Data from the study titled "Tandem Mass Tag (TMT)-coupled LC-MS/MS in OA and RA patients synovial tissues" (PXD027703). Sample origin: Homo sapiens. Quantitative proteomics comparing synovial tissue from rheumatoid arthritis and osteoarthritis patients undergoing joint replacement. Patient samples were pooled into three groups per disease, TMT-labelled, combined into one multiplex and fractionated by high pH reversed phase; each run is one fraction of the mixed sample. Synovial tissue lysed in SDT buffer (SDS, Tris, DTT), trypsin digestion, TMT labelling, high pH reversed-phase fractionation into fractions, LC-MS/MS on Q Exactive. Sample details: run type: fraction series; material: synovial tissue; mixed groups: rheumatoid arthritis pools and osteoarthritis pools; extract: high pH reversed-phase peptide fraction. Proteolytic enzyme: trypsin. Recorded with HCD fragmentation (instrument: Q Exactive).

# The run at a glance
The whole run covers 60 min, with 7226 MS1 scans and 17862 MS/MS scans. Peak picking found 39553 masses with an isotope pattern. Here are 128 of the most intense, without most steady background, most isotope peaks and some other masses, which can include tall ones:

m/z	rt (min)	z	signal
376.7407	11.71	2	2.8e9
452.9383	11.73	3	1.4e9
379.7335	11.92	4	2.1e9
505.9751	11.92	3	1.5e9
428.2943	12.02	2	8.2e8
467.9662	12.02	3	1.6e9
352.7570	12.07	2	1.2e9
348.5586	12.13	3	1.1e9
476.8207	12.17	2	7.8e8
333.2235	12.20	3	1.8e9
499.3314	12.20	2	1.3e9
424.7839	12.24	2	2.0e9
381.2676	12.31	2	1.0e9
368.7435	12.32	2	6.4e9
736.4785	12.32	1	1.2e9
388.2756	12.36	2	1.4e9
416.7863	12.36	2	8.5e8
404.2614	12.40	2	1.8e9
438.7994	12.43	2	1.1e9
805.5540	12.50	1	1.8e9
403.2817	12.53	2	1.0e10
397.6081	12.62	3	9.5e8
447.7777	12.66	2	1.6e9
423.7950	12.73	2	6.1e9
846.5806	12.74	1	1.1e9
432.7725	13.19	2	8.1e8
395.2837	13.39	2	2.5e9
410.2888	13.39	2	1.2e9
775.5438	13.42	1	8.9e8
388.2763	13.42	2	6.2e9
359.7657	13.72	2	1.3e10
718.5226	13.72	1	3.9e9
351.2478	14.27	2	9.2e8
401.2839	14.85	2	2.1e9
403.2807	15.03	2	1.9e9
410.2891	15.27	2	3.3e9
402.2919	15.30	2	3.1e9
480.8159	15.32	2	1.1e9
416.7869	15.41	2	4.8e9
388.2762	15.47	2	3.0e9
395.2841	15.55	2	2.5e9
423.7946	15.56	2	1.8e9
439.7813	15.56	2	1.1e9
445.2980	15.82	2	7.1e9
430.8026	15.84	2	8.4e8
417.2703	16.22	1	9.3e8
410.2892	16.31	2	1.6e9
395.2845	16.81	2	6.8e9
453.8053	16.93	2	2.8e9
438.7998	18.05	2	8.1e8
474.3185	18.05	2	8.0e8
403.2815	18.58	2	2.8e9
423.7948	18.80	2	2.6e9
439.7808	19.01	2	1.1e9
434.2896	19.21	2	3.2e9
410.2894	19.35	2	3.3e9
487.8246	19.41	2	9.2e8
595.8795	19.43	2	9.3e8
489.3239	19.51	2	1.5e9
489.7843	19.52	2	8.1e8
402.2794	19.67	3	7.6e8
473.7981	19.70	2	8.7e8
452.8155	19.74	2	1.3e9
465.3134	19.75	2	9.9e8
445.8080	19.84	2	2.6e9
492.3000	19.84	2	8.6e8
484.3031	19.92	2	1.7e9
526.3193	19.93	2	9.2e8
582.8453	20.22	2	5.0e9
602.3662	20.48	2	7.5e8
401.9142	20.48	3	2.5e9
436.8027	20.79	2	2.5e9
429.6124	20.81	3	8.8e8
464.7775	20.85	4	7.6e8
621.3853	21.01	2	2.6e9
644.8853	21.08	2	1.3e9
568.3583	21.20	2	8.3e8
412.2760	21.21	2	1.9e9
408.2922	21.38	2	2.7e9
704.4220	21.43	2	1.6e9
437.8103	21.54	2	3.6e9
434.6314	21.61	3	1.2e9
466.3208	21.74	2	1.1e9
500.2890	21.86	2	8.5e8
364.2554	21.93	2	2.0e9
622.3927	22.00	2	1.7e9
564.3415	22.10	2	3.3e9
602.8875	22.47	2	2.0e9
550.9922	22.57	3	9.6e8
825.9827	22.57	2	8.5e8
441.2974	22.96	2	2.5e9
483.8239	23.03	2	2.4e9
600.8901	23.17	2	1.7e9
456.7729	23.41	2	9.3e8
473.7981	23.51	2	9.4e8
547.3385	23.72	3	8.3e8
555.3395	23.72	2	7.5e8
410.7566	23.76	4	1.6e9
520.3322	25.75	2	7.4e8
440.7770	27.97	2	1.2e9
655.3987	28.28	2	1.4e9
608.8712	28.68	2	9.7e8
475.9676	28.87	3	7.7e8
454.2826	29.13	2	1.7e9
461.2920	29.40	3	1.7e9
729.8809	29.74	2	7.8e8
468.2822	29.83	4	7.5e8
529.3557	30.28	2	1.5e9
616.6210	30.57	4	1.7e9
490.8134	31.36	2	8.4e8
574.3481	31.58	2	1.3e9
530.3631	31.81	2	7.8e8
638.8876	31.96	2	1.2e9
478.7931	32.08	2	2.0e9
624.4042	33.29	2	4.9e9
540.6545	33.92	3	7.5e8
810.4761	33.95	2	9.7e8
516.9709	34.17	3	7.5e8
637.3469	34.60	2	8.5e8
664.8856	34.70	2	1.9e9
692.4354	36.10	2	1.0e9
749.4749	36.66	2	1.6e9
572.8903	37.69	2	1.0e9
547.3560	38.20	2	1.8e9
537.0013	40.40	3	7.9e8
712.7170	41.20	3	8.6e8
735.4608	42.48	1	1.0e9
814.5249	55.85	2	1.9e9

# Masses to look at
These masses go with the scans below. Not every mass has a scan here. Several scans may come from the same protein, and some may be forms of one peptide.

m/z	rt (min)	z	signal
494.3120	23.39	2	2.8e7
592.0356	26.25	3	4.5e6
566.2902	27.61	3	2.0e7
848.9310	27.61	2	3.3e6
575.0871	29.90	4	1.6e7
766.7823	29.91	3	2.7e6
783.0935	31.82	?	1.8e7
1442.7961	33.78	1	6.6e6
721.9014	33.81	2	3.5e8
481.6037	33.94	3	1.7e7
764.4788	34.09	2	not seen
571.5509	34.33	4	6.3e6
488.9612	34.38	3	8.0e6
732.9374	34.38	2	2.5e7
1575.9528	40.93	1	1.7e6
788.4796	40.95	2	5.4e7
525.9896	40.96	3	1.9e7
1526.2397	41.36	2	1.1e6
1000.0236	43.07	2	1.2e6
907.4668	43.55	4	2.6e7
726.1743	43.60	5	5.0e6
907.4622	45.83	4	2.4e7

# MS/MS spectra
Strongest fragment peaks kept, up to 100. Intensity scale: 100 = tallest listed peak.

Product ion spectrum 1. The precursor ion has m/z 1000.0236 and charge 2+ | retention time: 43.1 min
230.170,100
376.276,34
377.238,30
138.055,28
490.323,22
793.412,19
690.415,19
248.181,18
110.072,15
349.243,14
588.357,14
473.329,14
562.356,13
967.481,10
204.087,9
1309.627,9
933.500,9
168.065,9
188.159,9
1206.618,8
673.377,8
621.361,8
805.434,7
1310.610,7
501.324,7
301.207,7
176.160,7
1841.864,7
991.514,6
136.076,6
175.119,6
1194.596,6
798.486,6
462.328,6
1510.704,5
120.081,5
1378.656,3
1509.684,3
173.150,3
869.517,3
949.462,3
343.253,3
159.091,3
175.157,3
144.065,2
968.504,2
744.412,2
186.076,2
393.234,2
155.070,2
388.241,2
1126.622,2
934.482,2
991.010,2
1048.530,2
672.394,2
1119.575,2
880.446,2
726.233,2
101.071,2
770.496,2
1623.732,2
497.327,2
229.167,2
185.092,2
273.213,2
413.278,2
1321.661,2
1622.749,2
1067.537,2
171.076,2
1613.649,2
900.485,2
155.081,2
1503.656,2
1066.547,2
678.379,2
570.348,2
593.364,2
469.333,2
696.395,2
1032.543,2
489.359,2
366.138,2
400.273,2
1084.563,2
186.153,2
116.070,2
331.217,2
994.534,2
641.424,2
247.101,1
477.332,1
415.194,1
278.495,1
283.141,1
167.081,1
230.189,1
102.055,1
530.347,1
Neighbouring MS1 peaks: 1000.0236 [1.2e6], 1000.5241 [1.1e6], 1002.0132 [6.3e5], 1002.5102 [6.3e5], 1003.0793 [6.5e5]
Ranking: {"[TMT6plex]-FIMGDSSVQDQWK[TMT6plex]": 0.99}
Peaks accounted for:
101.071 imm(Q)
120.081 imm(F)
159.091 imm(W)
230.170 tag ion
349.243 a1+
376.276 y1+
377.238 b1+
462.328 a2+
490.323 b2+
562.356 y2+
593.364 a3+
621.361 b3+
673.377 y3-NH3+
678.379 b4+
690.415 y3+
793.412 b5+
805.434 y4+
880.446 b6+
933.500 y5+
949.462 b7-H2O+
967.481 b7+
991.010 precursor-H2O++
991.514 precursor-NH3++
1048.530 b8-H2O+
1066.547 b8+
1194.596 b9+
1206.618 y8+
1309.627 b10+
1321.661 y9+

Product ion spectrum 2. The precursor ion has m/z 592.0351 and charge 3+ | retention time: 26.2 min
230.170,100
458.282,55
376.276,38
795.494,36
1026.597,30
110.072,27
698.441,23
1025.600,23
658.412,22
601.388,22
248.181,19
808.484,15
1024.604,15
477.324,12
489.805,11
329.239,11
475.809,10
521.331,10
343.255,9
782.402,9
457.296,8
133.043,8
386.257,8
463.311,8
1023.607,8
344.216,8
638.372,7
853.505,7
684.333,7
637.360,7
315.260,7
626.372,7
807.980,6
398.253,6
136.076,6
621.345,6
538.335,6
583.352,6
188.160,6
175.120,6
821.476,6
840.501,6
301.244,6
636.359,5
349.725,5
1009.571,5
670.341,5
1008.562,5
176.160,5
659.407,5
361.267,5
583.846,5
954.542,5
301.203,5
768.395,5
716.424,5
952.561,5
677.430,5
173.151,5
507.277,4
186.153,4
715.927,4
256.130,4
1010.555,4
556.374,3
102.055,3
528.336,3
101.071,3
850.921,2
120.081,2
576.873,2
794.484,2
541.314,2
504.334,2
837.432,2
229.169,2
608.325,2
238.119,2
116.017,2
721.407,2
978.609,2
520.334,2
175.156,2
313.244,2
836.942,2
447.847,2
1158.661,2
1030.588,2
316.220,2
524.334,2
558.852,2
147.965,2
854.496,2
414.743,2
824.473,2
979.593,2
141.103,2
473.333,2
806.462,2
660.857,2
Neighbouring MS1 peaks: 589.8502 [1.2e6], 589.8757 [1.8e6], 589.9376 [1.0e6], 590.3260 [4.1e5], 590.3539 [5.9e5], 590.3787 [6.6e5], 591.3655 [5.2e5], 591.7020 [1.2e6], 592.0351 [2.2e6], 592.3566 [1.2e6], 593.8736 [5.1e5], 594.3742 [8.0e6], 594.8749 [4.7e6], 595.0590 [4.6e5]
Ranking: unassigned

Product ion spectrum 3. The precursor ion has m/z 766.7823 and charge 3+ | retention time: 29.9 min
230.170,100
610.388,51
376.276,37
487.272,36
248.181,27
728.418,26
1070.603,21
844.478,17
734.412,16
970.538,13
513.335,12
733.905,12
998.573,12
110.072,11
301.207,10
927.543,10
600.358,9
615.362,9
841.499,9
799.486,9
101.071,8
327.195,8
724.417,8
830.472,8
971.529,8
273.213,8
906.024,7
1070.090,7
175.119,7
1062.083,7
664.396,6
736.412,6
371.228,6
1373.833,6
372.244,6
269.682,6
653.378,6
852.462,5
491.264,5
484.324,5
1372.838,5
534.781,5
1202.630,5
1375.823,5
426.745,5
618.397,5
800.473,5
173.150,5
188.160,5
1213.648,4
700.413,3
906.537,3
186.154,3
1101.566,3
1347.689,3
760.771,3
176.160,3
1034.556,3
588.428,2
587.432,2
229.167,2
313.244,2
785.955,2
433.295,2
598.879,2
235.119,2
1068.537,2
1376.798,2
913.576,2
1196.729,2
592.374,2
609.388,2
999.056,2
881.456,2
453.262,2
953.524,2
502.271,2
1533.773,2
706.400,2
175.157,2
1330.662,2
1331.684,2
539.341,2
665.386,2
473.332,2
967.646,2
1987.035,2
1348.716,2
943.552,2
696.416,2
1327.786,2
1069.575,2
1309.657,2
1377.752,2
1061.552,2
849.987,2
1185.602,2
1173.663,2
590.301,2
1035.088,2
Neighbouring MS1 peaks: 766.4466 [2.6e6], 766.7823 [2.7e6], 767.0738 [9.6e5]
Ranking: {"[TMT6plex]-AADLQLEMTQK[TMT6plex]PHK[TMT6plex] selected as M+1": 0.99}
Peaks accounted for:
101.071 imm(Q)
110.072 imm(H)
230.170 tag ion
273.213 a1+
301.207 b1+
372.244 b2+
376.276 y1+
484.324 y4++
487.272 b3+
513.335 y2+
592.374 y3-H2O+
598.879 y6++
600.358 b4+
610.388 y3+
664.396 y7++
728.418 b5+
760.771 precursor-NH3+++
841.499 b6+
844.478 b11++
906.024 y11++
953.524 b7-NH3+
967.646 y4+
970.538 b7+
999.056 y13++
1101.566 b8+
1185.602 b9-NH3+
1202.630 b9+
1327.786 y7+

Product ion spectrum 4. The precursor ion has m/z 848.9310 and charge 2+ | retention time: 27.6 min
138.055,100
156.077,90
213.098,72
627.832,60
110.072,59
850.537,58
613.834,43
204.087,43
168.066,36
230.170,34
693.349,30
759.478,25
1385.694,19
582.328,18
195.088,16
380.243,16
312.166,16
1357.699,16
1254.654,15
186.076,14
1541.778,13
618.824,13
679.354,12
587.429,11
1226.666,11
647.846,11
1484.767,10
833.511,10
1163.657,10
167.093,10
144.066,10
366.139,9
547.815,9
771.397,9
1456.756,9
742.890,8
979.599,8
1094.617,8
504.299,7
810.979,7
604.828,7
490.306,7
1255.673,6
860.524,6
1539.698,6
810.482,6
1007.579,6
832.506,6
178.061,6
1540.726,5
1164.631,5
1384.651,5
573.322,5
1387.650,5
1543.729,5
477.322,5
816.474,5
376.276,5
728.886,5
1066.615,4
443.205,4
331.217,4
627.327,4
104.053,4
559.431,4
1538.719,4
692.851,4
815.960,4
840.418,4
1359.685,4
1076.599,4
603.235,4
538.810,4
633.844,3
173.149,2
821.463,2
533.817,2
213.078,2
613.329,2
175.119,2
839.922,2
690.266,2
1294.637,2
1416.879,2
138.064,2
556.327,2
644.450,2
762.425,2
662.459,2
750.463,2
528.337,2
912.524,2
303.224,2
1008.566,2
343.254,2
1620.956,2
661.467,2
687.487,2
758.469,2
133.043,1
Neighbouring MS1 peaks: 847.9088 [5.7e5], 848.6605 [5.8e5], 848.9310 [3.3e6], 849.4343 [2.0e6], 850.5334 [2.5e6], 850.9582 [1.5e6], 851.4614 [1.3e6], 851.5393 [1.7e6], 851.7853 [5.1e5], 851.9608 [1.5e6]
Ranking: {"[TMT6plex]-K[TMT6plex]GDTFSC[Carbamidomethyl]MVGH": 0.99}
Peaks accounted for:
104.053 imm(M)
110.072 imm(H)
133.043 imm(C(cam))
138.064 y1-H2O+
156.077 y1+
195.088 y2-H2O+
213.098 y2+
230.170 tag ion
312.166 y3+
443.205 y4+
504.299 b5++
538.810 b6-H2O++
547.815 b6++
559.431 a1+
587.429 b1+
603.235 y5+
618.824 b7-H2O++
627.832 b7++
644.450 b2+
690.266 y6+
693.349 b8++
742.890 b9++
759.478 b3+
771.397 b10++
839.922 precursor-H2O++
840.418 precursor-NH3++
860.524 b4+
979.599 a5+
1007.579 b5+
1076.599 b6-H2O+
1094.617 b6+
1226.666 a7+
1254.654 b7+
1357.699 a8+
1385.694 b8+
1484.767 b9+
1541.778 b10+

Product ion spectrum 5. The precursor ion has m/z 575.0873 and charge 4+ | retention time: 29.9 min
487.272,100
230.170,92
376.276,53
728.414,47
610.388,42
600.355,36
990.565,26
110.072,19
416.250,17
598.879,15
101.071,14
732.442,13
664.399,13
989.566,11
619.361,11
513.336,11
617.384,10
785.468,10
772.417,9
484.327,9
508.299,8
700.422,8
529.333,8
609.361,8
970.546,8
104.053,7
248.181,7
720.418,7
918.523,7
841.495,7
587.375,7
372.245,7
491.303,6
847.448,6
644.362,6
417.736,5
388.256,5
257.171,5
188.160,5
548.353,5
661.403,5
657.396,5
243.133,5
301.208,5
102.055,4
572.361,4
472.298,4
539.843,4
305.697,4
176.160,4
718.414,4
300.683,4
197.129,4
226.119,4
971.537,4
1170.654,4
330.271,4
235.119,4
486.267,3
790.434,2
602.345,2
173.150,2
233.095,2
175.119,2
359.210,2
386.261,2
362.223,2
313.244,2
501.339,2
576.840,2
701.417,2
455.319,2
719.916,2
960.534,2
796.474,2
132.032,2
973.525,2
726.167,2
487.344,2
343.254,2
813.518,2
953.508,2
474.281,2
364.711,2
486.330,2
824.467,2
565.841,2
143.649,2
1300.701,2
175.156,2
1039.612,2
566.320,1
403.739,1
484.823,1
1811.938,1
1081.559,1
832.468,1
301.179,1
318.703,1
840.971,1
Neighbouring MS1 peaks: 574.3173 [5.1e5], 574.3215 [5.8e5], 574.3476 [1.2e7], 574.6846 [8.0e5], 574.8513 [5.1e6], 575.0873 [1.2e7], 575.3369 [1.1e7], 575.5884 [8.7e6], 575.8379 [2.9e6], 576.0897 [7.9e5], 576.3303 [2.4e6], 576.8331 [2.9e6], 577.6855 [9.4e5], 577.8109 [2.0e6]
Ranking: {"[TMT6plex]-AADLQLEMTQK[TMT6plex]PHK[TMT6plex]": 0.99}
Peaks accounted for:
101.071 imm(Q)
102.055 imm(E)
104.053 imm(M)
110.072 imm(H)
230.170 tag ion
233.095 internal-MT
235.119 internal-PH
243.133 internal-LE
257.171 y2++
301.208 b1+
305.697 y3++
372.245 b2+
376.276 y1+
455.319 internal-K[TMT6plex]P
484.327 y4++
487.272 b3+
513.336 y2+
539.843 y5-NH3++
548.353 y5++
572.361 a4+
587.375 internal-TQK[TMT6plex]
598.879 y6++
600.355 b4+
610.388 y3+
664.399 y7++
700.422 a5+
718.414 internal-MTQK[TMT6plex]
719.916 y8-H2O++
728.414 b5+
785.468 y9++
824.467 b6-NH3+
840.971 y10-NH3++
841.495 b6+
953.508 b7-NH3+
970.546 b7+

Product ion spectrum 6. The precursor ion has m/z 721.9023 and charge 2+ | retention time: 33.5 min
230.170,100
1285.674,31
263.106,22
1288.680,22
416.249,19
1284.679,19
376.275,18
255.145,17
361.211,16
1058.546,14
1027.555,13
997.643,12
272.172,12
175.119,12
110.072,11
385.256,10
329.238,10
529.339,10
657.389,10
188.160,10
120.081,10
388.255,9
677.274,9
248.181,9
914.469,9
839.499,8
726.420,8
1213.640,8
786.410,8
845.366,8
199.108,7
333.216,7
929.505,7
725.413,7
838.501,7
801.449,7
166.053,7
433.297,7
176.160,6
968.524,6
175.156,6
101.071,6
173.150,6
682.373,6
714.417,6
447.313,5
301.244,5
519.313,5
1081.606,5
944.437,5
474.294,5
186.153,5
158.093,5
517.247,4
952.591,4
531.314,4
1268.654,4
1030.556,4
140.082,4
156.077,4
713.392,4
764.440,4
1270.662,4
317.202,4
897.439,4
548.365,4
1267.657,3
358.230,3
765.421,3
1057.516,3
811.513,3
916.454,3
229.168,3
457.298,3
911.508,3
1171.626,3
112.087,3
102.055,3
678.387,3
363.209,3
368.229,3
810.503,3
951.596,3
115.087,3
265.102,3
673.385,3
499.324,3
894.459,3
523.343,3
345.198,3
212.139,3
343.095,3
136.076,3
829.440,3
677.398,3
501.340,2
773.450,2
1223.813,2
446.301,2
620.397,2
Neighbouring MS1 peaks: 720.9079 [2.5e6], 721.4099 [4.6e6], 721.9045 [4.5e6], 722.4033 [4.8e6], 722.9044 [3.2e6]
Ranking: {"[TMT6plex]-WLQGSQELPR": 0.99}
Peaks accounted for:
101.071 imm(Q)
102.055 imm(E)
112.087 imm(R-NH3)
158.093 y1-NH3+
175.119 y1+
230.170 tag ion
255.145 y2-NH3+
272.172 y2+
368.229 y3-NH3+
385.256 y3+
388.255 a1+
416.249 b1+
501.340 a2+
529.339 b2+
657.389 b3+
713.392 precursor-NH3++
714.417 b4+
773.450 a5+
786.410 y7+
801.449 b5+
897.439 y8-NH3+
914.469 y8+
929.505 b6+
1027.555 y9+
1030.556 a7+
1058.546 b7+
1171.626 b8+

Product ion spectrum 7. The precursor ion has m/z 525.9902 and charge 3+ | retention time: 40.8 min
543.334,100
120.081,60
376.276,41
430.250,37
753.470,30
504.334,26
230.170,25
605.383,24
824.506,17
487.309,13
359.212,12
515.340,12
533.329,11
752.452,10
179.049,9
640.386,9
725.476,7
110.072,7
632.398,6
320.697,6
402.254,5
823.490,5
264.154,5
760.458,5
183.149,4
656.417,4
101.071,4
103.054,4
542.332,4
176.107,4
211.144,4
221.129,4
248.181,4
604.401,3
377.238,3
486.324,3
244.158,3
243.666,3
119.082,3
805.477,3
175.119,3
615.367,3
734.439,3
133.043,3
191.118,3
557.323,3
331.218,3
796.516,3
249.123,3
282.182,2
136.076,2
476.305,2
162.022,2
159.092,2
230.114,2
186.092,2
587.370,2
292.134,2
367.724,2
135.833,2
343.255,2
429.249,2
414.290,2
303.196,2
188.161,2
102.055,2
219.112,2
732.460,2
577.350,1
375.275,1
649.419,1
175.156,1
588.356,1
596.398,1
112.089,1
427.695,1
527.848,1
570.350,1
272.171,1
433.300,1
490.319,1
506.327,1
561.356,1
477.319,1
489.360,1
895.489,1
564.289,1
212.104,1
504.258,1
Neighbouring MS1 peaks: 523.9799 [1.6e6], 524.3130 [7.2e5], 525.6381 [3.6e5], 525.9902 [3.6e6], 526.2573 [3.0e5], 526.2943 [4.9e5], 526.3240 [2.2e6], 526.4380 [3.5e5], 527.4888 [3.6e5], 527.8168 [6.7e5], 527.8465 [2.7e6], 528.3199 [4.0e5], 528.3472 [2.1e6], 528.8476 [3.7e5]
Ranking: {"[TMT6plex]-EALPLAFTQK[TMT6plex]": 0.99}
Peaks accounted for:
101.071 imm(Q)
102.055 imm(E)
120.081 imm(F)
183.149 internal-LP-CO
191.118 internal-AF-CO
211.144 internal-LP
212.104 internal-TQ-H2O
219.112 internal-AF
221.129 internal-FT-CO
230.114 internal-TQ
230.170 tag ion
244.158 y2-NH3++
249.123 internal-FT
282.182 internal-ALP
303.196 y3++
331.218 a1+
359.212 b1+
367.724 y4-H2O++
376.276 y1+
402.254 a2+
429.249 internal-PLAF
430.250 b2+
486.324 y2-H2O+
487.309 y2-NH3+
504.334 y2+
515.340 a3+
543.334 b3+
587.370 y3-H2O+
588.356 y3-NH3+
605.383 y3+
640.386 b4+
725.476 a5+
734.439 y4-H2O+
752.452 y4+
753.470 b5+
796.516 a6+
805.477 y5-H2O+
823.490 y5+
824.506 b6+

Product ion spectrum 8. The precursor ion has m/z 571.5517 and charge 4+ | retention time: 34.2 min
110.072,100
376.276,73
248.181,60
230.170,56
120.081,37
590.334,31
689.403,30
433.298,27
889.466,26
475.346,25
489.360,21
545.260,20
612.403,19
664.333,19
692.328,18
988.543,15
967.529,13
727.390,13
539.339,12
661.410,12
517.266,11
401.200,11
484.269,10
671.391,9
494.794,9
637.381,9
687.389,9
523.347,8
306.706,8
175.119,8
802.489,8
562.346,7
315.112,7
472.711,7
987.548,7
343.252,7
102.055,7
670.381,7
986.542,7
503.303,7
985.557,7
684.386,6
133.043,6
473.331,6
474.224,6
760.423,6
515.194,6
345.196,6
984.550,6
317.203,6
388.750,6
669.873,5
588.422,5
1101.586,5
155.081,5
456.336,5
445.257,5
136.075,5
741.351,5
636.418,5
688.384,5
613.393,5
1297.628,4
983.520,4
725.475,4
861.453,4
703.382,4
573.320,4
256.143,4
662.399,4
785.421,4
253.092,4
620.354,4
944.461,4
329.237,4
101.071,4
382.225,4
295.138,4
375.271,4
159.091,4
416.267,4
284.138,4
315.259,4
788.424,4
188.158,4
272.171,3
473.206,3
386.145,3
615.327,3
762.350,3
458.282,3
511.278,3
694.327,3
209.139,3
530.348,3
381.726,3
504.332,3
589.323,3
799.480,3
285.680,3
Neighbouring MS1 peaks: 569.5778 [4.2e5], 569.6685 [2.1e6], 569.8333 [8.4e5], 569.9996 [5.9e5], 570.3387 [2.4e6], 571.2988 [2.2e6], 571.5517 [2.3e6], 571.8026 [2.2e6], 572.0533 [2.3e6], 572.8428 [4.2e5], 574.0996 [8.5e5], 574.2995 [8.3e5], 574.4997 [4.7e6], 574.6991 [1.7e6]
Ranking: {"[TMT6plex]-SVSSVLPGC[Carbamidomethyl]AEPWNHGK[TMT6plex]": 0.99}
Peaks accounted for:
102.055 imm(E)
110.072 imm(H)
133.043 imm(C(cam))
159.091 imm(W)
230.170 tag ion
285.680 y3++
315.112 internal-PGC[Carbamidomethyl]
317.203 b1+
376.276 y1+
416.267 b2+
433.298 y2+
484.269 y6++
503.303 b3+
515.194 internal-PGC[Carbamidomethyl]AE
590.334 b4+
661.410 a5+
664.333 y9++
671.391 b5-H2O+
689.403 b5+
802.489 b6+
967.529 y6+

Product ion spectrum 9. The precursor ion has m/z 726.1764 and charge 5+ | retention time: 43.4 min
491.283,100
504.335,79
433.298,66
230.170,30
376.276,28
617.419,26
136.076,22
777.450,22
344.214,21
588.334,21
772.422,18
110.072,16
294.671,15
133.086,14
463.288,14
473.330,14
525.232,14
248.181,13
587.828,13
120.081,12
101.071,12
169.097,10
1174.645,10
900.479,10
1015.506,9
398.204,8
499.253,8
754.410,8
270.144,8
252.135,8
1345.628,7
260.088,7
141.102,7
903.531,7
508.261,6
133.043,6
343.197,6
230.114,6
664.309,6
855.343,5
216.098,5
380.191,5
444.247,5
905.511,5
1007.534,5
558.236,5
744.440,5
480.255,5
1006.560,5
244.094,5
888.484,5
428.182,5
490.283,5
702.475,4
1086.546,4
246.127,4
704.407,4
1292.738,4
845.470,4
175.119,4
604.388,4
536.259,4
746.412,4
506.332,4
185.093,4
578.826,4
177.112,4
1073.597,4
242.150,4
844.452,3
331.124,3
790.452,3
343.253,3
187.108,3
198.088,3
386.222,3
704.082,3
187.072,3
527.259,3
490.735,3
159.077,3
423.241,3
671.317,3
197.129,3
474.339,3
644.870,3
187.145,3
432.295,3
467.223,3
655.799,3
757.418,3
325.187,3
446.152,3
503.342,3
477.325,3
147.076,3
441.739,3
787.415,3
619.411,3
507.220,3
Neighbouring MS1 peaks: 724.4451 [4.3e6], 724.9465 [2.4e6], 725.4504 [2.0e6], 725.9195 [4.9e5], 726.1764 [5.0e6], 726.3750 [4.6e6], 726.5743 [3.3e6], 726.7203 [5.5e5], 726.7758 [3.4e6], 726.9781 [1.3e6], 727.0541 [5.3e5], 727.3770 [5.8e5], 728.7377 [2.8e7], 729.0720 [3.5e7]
Ranking: {"[TMT6plex]-NFPPSQDASGDLYTTSSQLTLPATQC[Carbamidomethyl]LAGK[TMT6plex]": 0.99}
Peaks accounted for:
101.071 imm(Q)
120.081 imm(F)
133.043 imm(C(cam))
136.076 imm(Y)
141.102 internal-PA-CO
159.077 internal-AS
169.097 internal-PA
185.093 internal-PS
187.072 internal-DA
198.088 internal-SQ-H2O
216.098 internal-SQ
230.114 internal-TQ
230.170 tag ion
242.150 internal-QL
244.094 internal-QD
252.135 internal-PAT-H2O
260.088 internal-SGD
270.144 internal-PAT
325.187 internal-QLT-H2O
331.124 internal-SQD
343.197 internal-QLT
344.214 b1+
376.276 y1+
398.204 internal-PATQ
428.182 internal-PSQD
433.298 y2+
463.288 a2+
491.283 b2+
504.335 y3+
525.232 internal-PPSQD
558.236 internal-PATQC[Carbamidomethyl]
578.826 y9-H2O++
587.828 y9++
588.334 b3+
617.419 y4+
671.317 internal-PATQC[Carbamidomethyl]L
754.410 b5-H2O+
772.422 b5+
777.450 y5+
888.484 y6-NH3+
900.479 b6+
905.511 y6+
1006.560 y7+
1015.506 b7+
1086.546 b8+
1174.645 y9+
1345.628 b11+

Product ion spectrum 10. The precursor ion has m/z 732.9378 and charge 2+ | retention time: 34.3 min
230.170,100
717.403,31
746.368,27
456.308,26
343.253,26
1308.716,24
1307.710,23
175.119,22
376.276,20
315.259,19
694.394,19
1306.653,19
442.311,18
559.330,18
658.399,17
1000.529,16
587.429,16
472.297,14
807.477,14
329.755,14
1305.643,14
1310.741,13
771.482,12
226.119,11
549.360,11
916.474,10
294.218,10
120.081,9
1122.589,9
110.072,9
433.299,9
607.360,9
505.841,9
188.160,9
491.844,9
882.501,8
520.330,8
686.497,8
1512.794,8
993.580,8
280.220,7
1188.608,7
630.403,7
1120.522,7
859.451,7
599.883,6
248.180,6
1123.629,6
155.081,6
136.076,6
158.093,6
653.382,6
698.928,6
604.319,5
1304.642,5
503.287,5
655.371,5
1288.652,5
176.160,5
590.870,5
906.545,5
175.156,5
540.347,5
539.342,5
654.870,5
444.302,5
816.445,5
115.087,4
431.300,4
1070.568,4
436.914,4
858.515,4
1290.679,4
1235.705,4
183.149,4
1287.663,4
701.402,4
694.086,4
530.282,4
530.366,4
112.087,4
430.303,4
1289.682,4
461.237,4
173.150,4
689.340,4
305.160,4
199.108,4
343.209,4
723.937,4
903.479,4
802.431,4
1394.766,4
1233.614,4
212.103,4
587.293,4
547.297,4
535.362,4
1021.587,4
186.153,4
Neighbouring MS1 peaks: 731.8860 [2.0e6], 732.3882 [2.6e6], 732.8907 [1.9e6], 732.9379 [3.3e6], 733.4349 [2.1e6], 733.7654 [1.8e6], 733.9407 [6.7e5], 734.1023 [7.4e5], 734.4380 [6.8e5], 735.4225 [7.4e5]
Ranking: {"[TMT6plex]-IESVLSSSGK[TMT6plex]": 0.99}
Peaks accounted for:
230.170 tag ion
315.259 a1+
343.253 b1+
376.276 y1+
433.299 y2+
444.302 a2+
472.297 b2+
520.330 y3+
559.330 b3+
607.360 y4+
630.403 a4+
658.399 b4+
694.394 y5+
723.937 precursor-H2O++
771.482 b5+
807.477 y6+
858.515 b6+
906.545 y7+
993.580 y8+

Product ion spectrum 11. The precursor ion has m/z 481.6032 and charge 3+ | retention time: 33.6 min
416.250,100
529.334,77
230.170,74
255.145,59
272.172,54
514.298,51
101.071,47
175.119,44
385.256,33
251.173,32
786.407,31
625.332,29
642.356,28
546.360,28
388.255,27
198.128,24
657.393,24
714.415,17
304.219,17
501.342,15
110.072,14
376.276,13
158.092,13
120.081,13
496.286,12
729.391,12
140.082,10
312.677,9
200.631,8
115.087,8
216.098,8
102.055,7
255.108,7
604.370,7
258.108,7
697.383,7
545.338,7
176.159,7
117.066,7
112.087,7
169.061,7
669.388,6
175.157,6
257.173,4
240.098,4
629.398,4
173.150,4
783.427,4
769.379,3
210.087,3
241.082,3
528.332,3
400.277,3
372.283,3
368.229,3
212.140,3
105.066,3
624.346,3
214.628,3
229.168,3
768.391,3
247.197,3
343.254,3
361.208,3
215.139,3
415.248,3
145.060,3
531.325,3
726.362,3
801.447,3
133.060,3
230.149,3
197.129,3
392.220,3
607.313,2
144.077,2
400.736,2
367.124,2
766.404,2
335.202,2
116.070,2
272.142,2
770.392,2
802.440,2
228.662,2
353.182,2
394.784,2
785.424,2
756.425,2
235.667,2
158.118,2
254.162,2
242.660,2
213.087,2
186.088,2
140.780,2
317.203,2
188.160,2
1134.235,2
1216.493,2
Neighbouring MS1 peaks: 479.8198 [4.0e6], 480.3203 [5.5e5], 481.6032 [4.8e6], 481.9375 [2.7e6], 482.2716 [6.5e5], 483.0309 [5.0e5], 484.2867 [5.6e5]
The same neutral mass as scan 6, in a different charge state and at about the same time. The peaks in common include scan 6's b2+, b3+, b4+, b5+, y1+, y2+, y3+ and y7+.
Ranking: {"[TMT6plex]-WLQGSQELPR": 0.99}
Peaks accounted for:
101.071 imm(Q)
102.055 imm(E)
112.087 imm(R-NH3)
117.066 internal-GS-CO
145.060 internal-GS
158.092 y1-NH3+
175.119 y1+
186.088 internal-QG
216.098 internal-SQ
230.170 tag ion
240.098 internal-QE-H2O
254.162 y2-H2O+
255.145 y2-NH3+
258.108 internal-QE
272.172 y2+
312.677 y5-H2O++
368.229 y3-NH3+
385.256 y3+
388.255 a1+
416.250 b1+
496.286 y4-H2O+
501.342 a2+
514.298 y4+
529.334 b2+
624.346 y5-H2O+
625.332 y5-NH3+
629.398 a3+
642.356 y5+
657.393 b3+
697.383 b4-NH3+
714.415 b4+
729.391 y6+
769.379 y7-NH3+
786.407 y7+
801.447 b5+

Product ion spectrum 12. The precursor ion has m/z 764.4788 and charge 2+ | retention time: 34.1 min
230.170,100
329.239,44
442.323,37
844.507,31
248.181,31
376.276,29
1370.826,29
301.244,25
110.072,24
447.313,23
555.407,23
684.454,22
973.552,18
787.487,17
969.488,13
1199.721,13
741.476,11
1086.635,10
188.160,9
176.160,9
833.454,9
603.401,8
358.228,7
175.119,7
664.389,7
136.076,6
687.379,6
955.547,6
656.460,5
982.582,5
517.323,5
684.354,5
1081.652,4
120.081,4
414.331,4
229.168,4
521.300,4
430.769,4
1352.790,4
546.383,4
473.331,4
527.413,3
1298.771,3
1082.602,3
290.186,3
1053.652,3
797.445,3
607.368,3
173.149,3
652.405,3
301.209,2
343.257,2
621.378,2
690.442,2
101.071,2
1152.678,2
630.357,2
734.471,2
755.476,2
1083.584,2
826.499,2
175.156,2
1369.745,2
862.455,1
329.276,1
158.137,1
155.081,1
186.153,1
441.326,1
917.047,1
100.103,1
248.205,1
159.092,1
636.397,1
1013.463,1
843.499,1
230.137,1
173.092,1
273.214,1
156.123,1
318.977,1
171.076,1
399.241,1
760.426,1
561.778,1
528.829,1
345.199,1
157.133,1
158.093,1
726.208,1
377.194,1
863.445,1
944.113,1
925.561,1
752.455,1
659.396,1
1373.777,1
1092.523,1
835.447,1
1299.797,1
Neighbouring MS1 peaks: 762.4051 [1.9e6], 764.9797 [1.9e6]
Ranking: {"[TMT6plex]-VLLEGPSGVAK[TMT6plex]": 0.99}
Peaks accounted for:
155.081 internal-GP
230.170 tag ion
301.244 a1+
329.239 b1+
376.276 y1+
414.331 a2+
442.323 b2+
447.313 y2+
527.413 a3+
546.383 y3+
555.407 b3+
603.401 y4+
684.454 b4+
690.442 y5+
741.476 b5+
755.476 precursor-H2O++
787.487 y6+
826.499 y7-H2O+
844.507 y7+
925.561 b7+
955.547 y8-H2O+
973.552 y8+
982.582 b8+
1053.652 a9+
1081.652 b9+
1086.635 y9+
1152.678 b10+
1199.721 y10+

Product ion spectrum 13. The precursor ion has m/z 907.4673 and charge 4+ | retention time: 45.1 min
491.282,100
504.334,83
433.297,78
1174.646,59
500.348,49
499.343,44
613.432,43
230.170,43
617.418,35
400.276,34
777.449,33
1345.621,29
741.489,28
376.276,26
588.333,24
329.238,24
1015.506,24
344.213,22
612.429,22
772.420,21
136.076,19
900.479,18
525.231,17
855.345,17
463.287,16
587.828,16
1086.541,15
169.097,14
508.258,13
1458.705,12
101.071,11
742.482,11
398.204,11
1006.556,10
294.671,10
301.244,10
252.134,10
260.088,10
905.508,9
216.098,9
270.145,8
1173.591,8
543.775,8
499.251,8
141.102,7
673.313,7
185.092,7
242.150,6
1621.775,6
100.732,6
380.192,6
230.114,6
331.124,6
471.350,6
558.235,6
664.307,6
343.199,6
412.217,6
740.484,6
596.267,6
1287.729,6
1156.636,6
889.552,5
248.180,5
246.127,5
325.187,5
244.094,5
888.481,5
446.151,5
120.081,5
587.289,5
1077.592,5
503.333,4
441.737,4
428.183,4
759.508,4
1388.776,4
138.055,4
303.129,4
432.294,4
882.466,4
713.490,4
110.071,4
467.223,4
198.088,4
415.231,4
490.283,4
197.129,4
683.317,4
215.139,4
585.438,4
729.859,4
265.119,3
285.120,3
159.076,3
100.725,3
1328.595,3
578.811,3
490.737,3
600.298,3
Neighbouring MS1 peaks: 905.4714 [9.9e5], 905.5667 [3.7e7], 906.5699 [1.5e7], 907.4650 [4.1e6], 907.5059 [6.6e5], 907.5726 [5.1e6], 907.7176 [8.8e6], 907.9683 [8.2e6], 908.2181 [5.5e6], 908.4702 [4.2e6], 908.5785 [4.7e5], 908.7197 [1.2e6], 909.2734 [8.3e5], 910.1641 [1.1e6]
Same neutral mass as scan 9, at another charge, but 2 min later. Recurring here: scan 9's y2+, y3+, y4+, y5+, y6+, y7+, y9+ and y9++.
Ranking: {"[TMT6plex]-NFPPSQDASGDLYTTSSQLTLPATQC[Carbamidomethyl]LAGK[TMT6plex]": 0.99}
Peaks accounted for:
101.071 imm(Q)
120.081 imm(F)
136.076 imm(Y)
141.102 internal-PA-CO
159.076 internal-AS
169.097 internal-PA
185.092 internal-PS
197.129 internal-LT-H2O
198.088 internal-SQ-H2O
215.139 internal-LT
216.098 internal-SQ
230.114 internal-TQ
230.170 tag ion
242.150 internal-QL
244.094 internal-QD
252.134 internal-PAT-H2O
260.088 internal-SGD
265.119 internal-YT
270.145 internal-PAT
285.120 internal-SSQ-H2O
303.129 internal-SSQ
325.187 internal-QLT-H2O
331.124 internal-SQD
343.199 internal-QLT
344.213 b1+
376.276 y1+
398.204 internal-PATQ
433.297 y2+
463.287 a2+
491.282 b2+
504.334 y3+
525.231 internal-PPSQD
558.235 internal-PATQC[Carbamidomethyl]
587.828 y9++
588.333 b3+
596.267 internal-PPSQDA
617.418 y4+
772.420 b5+
777.449 y5+
882.466 b6-H2O+
888.481 y6-NH3+
900.479 b6+
905.508 y6+
1006.556 y7+
1015.506 b7+
1077.592 y8+
1086.541 b8+
1156.636 y9-H2O+
1174.646 y9+
1287.729 y10+
1328.595 b11-NH3+
1345.621 b11+
1388.776 y11+
1458.705 b12+
1621.775 b13+

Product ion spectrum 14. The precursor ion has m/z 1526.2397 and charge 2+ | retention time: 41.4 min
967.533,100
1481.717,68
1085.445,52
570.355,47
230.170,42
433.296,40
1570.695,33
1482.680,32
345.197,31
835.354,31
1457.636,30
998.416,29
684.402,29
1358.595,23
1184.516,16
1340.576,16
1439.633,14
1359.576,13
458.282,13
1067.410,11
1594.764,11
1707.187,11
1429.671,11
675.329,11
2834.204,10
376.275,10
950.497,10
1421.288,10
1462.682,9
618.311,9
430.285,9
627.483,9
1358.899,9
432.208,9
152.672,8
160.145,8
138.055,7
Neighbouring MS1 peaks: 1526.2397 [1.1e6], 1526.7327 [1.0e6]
Against scan 8, this peptide measures about 768.29 Da heavier. Recurring here: that scan's y1+, y2+ and y6+. Shifted by that mass: scan 8's b4+ to 1358.595 (b10+ here).
Ranking: {"[TMT6plex]-DLC[Carbamidomethyl]GC[Carbamidomethyl]YSVSSVLPGC[Carbamidomethyl]AEPWNHGK[TMT6plex]": 0.90}
Peaks accounted for:
230.170 tag ion
345.197 b1+
376.275 y1+
430.285 a2+
433.296 y2+
458.282 b2+
570.355 y3+
618.311 b3+
675.329 b4+
684.402 y4+
835.354 b5+
950.497 y6-NH3+
967.533 y6+
998.416 b6+
1085.445 b7+
1184.516 b8+
1340.576 b10-H2O+
1358.595 b10+
1429.671 a11+
1439.633 b11-H2O+
1457.636 b11+
1481.717 y11+

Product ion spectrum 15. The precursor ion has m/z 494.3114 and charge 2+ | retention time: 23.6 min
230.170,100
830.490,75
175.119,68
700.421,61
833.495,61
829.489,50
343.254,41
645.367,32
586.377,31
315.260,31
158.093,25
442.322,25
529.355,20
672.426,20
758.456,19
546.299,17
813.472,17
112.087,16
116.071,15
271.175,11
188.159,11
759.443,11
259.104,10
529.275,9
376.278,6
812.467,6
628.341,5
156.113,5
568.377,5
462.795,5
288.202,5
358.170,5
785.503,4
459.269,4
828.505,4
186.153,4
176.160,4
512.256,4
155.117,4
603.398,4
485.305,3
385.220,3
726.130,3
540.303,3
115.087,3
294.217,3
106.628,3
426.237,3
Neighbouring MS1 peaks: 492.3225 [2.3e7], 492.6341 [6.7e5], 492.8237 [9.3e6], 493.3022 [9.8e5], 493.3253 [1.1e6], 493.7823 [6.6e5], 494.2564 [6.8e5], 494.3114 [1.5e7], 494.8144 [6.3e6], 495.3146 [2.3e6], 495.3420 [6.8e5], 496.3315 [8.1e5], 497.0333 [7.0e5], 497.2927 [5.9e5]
Ranking: {"[TMT6plex]-IVSGNLR": 0.95}
Peaks accounted for:
112.087 imm(R-NH3)
158.093 y1-NH3+
175.119 y1+
230.170 tag ion
259.104 internal-SGN
271.175 y2-NH3+
288.202 y2+
315.260 a1+
343.254 b1+
358.170 internal-VSGN
385.220 y3-NH3+
442.322 b2+
459.269 y4+
485.305 precursor-H2O++
529.275 y5-NH3+
529.355 b3+
546.299 y5+
586.377 b4+
628.341 y6-NH3+
645.367 y6+
672.426 a5+
700.421 b5+

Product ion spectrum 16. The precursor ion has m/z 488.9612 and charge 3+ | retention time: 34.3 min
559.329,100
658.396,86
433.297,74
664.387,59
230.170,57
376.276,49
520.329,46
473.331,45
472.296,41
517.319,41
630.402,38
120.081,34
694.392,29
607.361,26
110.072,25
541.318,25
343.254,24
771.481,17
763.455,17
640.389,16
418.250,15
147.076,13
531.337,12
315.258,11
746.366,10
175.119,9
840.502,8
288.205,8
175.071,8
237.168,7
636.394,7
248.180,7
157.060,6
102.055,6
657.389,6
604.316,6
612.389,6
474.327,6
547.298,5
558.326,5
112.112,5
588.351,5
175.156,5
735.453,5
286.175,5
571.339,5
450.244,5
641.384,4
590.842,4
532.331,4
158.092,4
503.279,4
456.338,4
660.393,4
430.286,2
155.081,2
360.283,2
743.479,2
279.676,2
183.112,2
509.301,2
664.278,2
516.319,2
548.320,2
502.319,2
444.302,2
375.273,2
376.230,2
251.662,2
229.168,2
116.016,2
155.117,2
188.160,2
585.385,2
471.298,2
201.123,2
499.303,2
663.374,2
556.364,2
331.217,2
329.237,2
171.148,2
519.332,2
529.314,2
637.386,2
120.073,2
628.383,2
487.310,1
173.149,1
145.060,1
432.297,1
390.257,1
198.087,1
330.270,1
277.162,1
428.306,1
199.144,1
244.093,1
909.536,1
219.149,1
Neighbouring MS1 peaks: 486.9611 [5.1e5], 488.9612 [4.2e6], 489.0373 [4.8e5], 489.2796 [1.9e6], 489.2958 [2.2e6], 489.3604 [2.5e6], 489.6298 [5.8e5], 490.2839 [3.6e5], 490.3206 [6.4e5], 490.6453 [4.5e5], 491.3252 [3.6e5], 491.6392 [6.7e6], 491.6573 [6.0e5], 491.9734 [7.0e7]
Same neutral mass as scan 10, at another charge and at about the same time. The peaks in common include that scan's b3+, b4+, b5+, y1+, y2+, y3+, y4+ and y5+.
Ranking: {"[TMT6plex]-IESVLSSSGK[TMT6plex]": 0.99}
Peaks accounted for:
102.055 imm(E)
145.060 internal-SG
147.076 internal-SS-CO
157.060 internal-SS-H2O
175.071 internal-SS
183.112 internal-LS-H2O
201.123 internal-LS
230.170 tag ion
251.662 y3-H2O++
315.258 a1+
343.254 b1+
376.276 y1+
433.297 y2+
444.302 a2+
472.296 b2+
502.319 y3-H2O+
520.329 y3+
531.337 a3+
541.318 b3-H2O+
559.329 b3+
607.361 y4+
630.402 a4+
640.389 b4-H2O+
658.396 b4+
694.392 y5+
771.481 b5+
840.502 b6-H2O+

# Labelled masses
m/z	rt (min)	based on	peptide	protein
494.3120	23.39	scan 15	[TMT6plex]-IVSGNLR	UGP2 (or a close relative)
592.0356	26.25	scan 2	unlabelled	-
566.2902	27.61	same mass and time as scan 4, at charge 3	[TMT6plex]-K[TMT6plex]GDTFSC[Carbamidomethyl]MVGH	IGHA1
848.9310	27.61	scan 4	[TMT6plex]-K[TMT6plex]GDTFSC[Carbamidomethyl]MVGH	IGHA1
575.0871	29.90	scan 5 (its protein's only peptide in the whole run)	[TMT6plex]-AADLQLEMTQK[TMT6plex]PHK[TMT6plex]	BCAT2 (rests on one peptide)
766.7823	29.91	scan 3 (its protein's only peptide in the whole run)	[TMT6plex]-AADLQLEMTQK[TMT6plex]PHK[TMT6plex] selected as M+1	BCAT2 (rests on one peptide)
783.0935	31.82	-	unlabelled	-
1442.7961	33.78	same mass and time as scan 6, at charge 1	[TMT6plex]-WLQGSQELPR	IGHA1 (or a close relative)
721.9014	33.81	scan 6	[TMT6plex]-WLQGSQELPR	IGHA1 (or a close relative)
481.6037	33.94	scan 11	[TMT6plex]-WLQGSQELPR	IGHA1 (or a close relative)
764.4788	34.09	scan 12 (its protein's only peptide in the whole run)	[TMT6plex]-VLLEGPSGVAK[TMT6plex]	ASPH (rests on one peptide)
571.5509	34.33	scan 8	[TMT6plex]-SVSSVLPGC[Carbamidomethyl]AEPWNHGK[TMT6plex]	IGHA1
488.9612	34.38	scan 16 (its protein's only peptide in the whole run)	[TMT6plex]-IESVLSSSGK[TMT6plex]	GM2A (rests on one peptide)
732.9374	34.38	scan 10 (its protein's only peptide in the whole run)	[TMT6plex]-IESVLSSSGK[TMT6plex]	GM2A (rests on one peptide)
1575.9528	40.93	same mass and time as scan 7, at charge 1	[TMT6plex]-EALPLAFTQK[TMT6plex]	IGHA1 (or a close relative)
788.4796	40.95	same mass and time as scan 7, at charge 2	[TMT6plex]-EALPLAFTQK[TMT6plex]	IGHA1 (or a close relative)
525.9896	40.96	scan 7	[TMT6plex]-EALPLAFTQK[TMT6plex]	IGHA1 (or a close relative)
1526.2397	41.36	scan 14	[TMT6plex]-DLC[Carbamidomethyl]GC[Carbamidomethyl]YSVSSVLPGC[Carbamidomethyl]AEPWNHGK[TMT6plex]	IGHA1
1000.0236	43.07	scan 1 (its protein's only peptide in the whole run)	[TMT6plex]-FIMGDSSVQDQWK[TMT6plex]	PTPN1 (rests on one peptide)
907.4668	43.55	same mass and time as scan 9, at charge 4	[TMT6plex]-NFPPSQDASGDLYTTSSQLTLPATQC[Carbamidomethyl]LAGK[TMT6plex]	IGHA1
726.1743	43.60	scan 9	[TMT6plex]-NFPPSQDASGDLYTTSSQLTLPATQC[Carbamidomethyl]LAGK[TMT6plex]	IGHA1
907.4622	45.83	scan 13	[TMT6plex]-NFPPSQDASGDLYTTSSQLTLPATQC[Carbamidomethyl]LAGK[TMT6plex]	IGHA1

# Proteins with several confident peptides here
- Scans 4, 6, 7, 8, 9, 11, 13 and 14: 6 peptides of Immunoglobulin heavy constant alpha 1 (IGHA1, P01876). These scans cover residues 52-81, 178-200, 264-273 and 307-327 of its 398 residues. 2 of the peptides could also come from a close relative.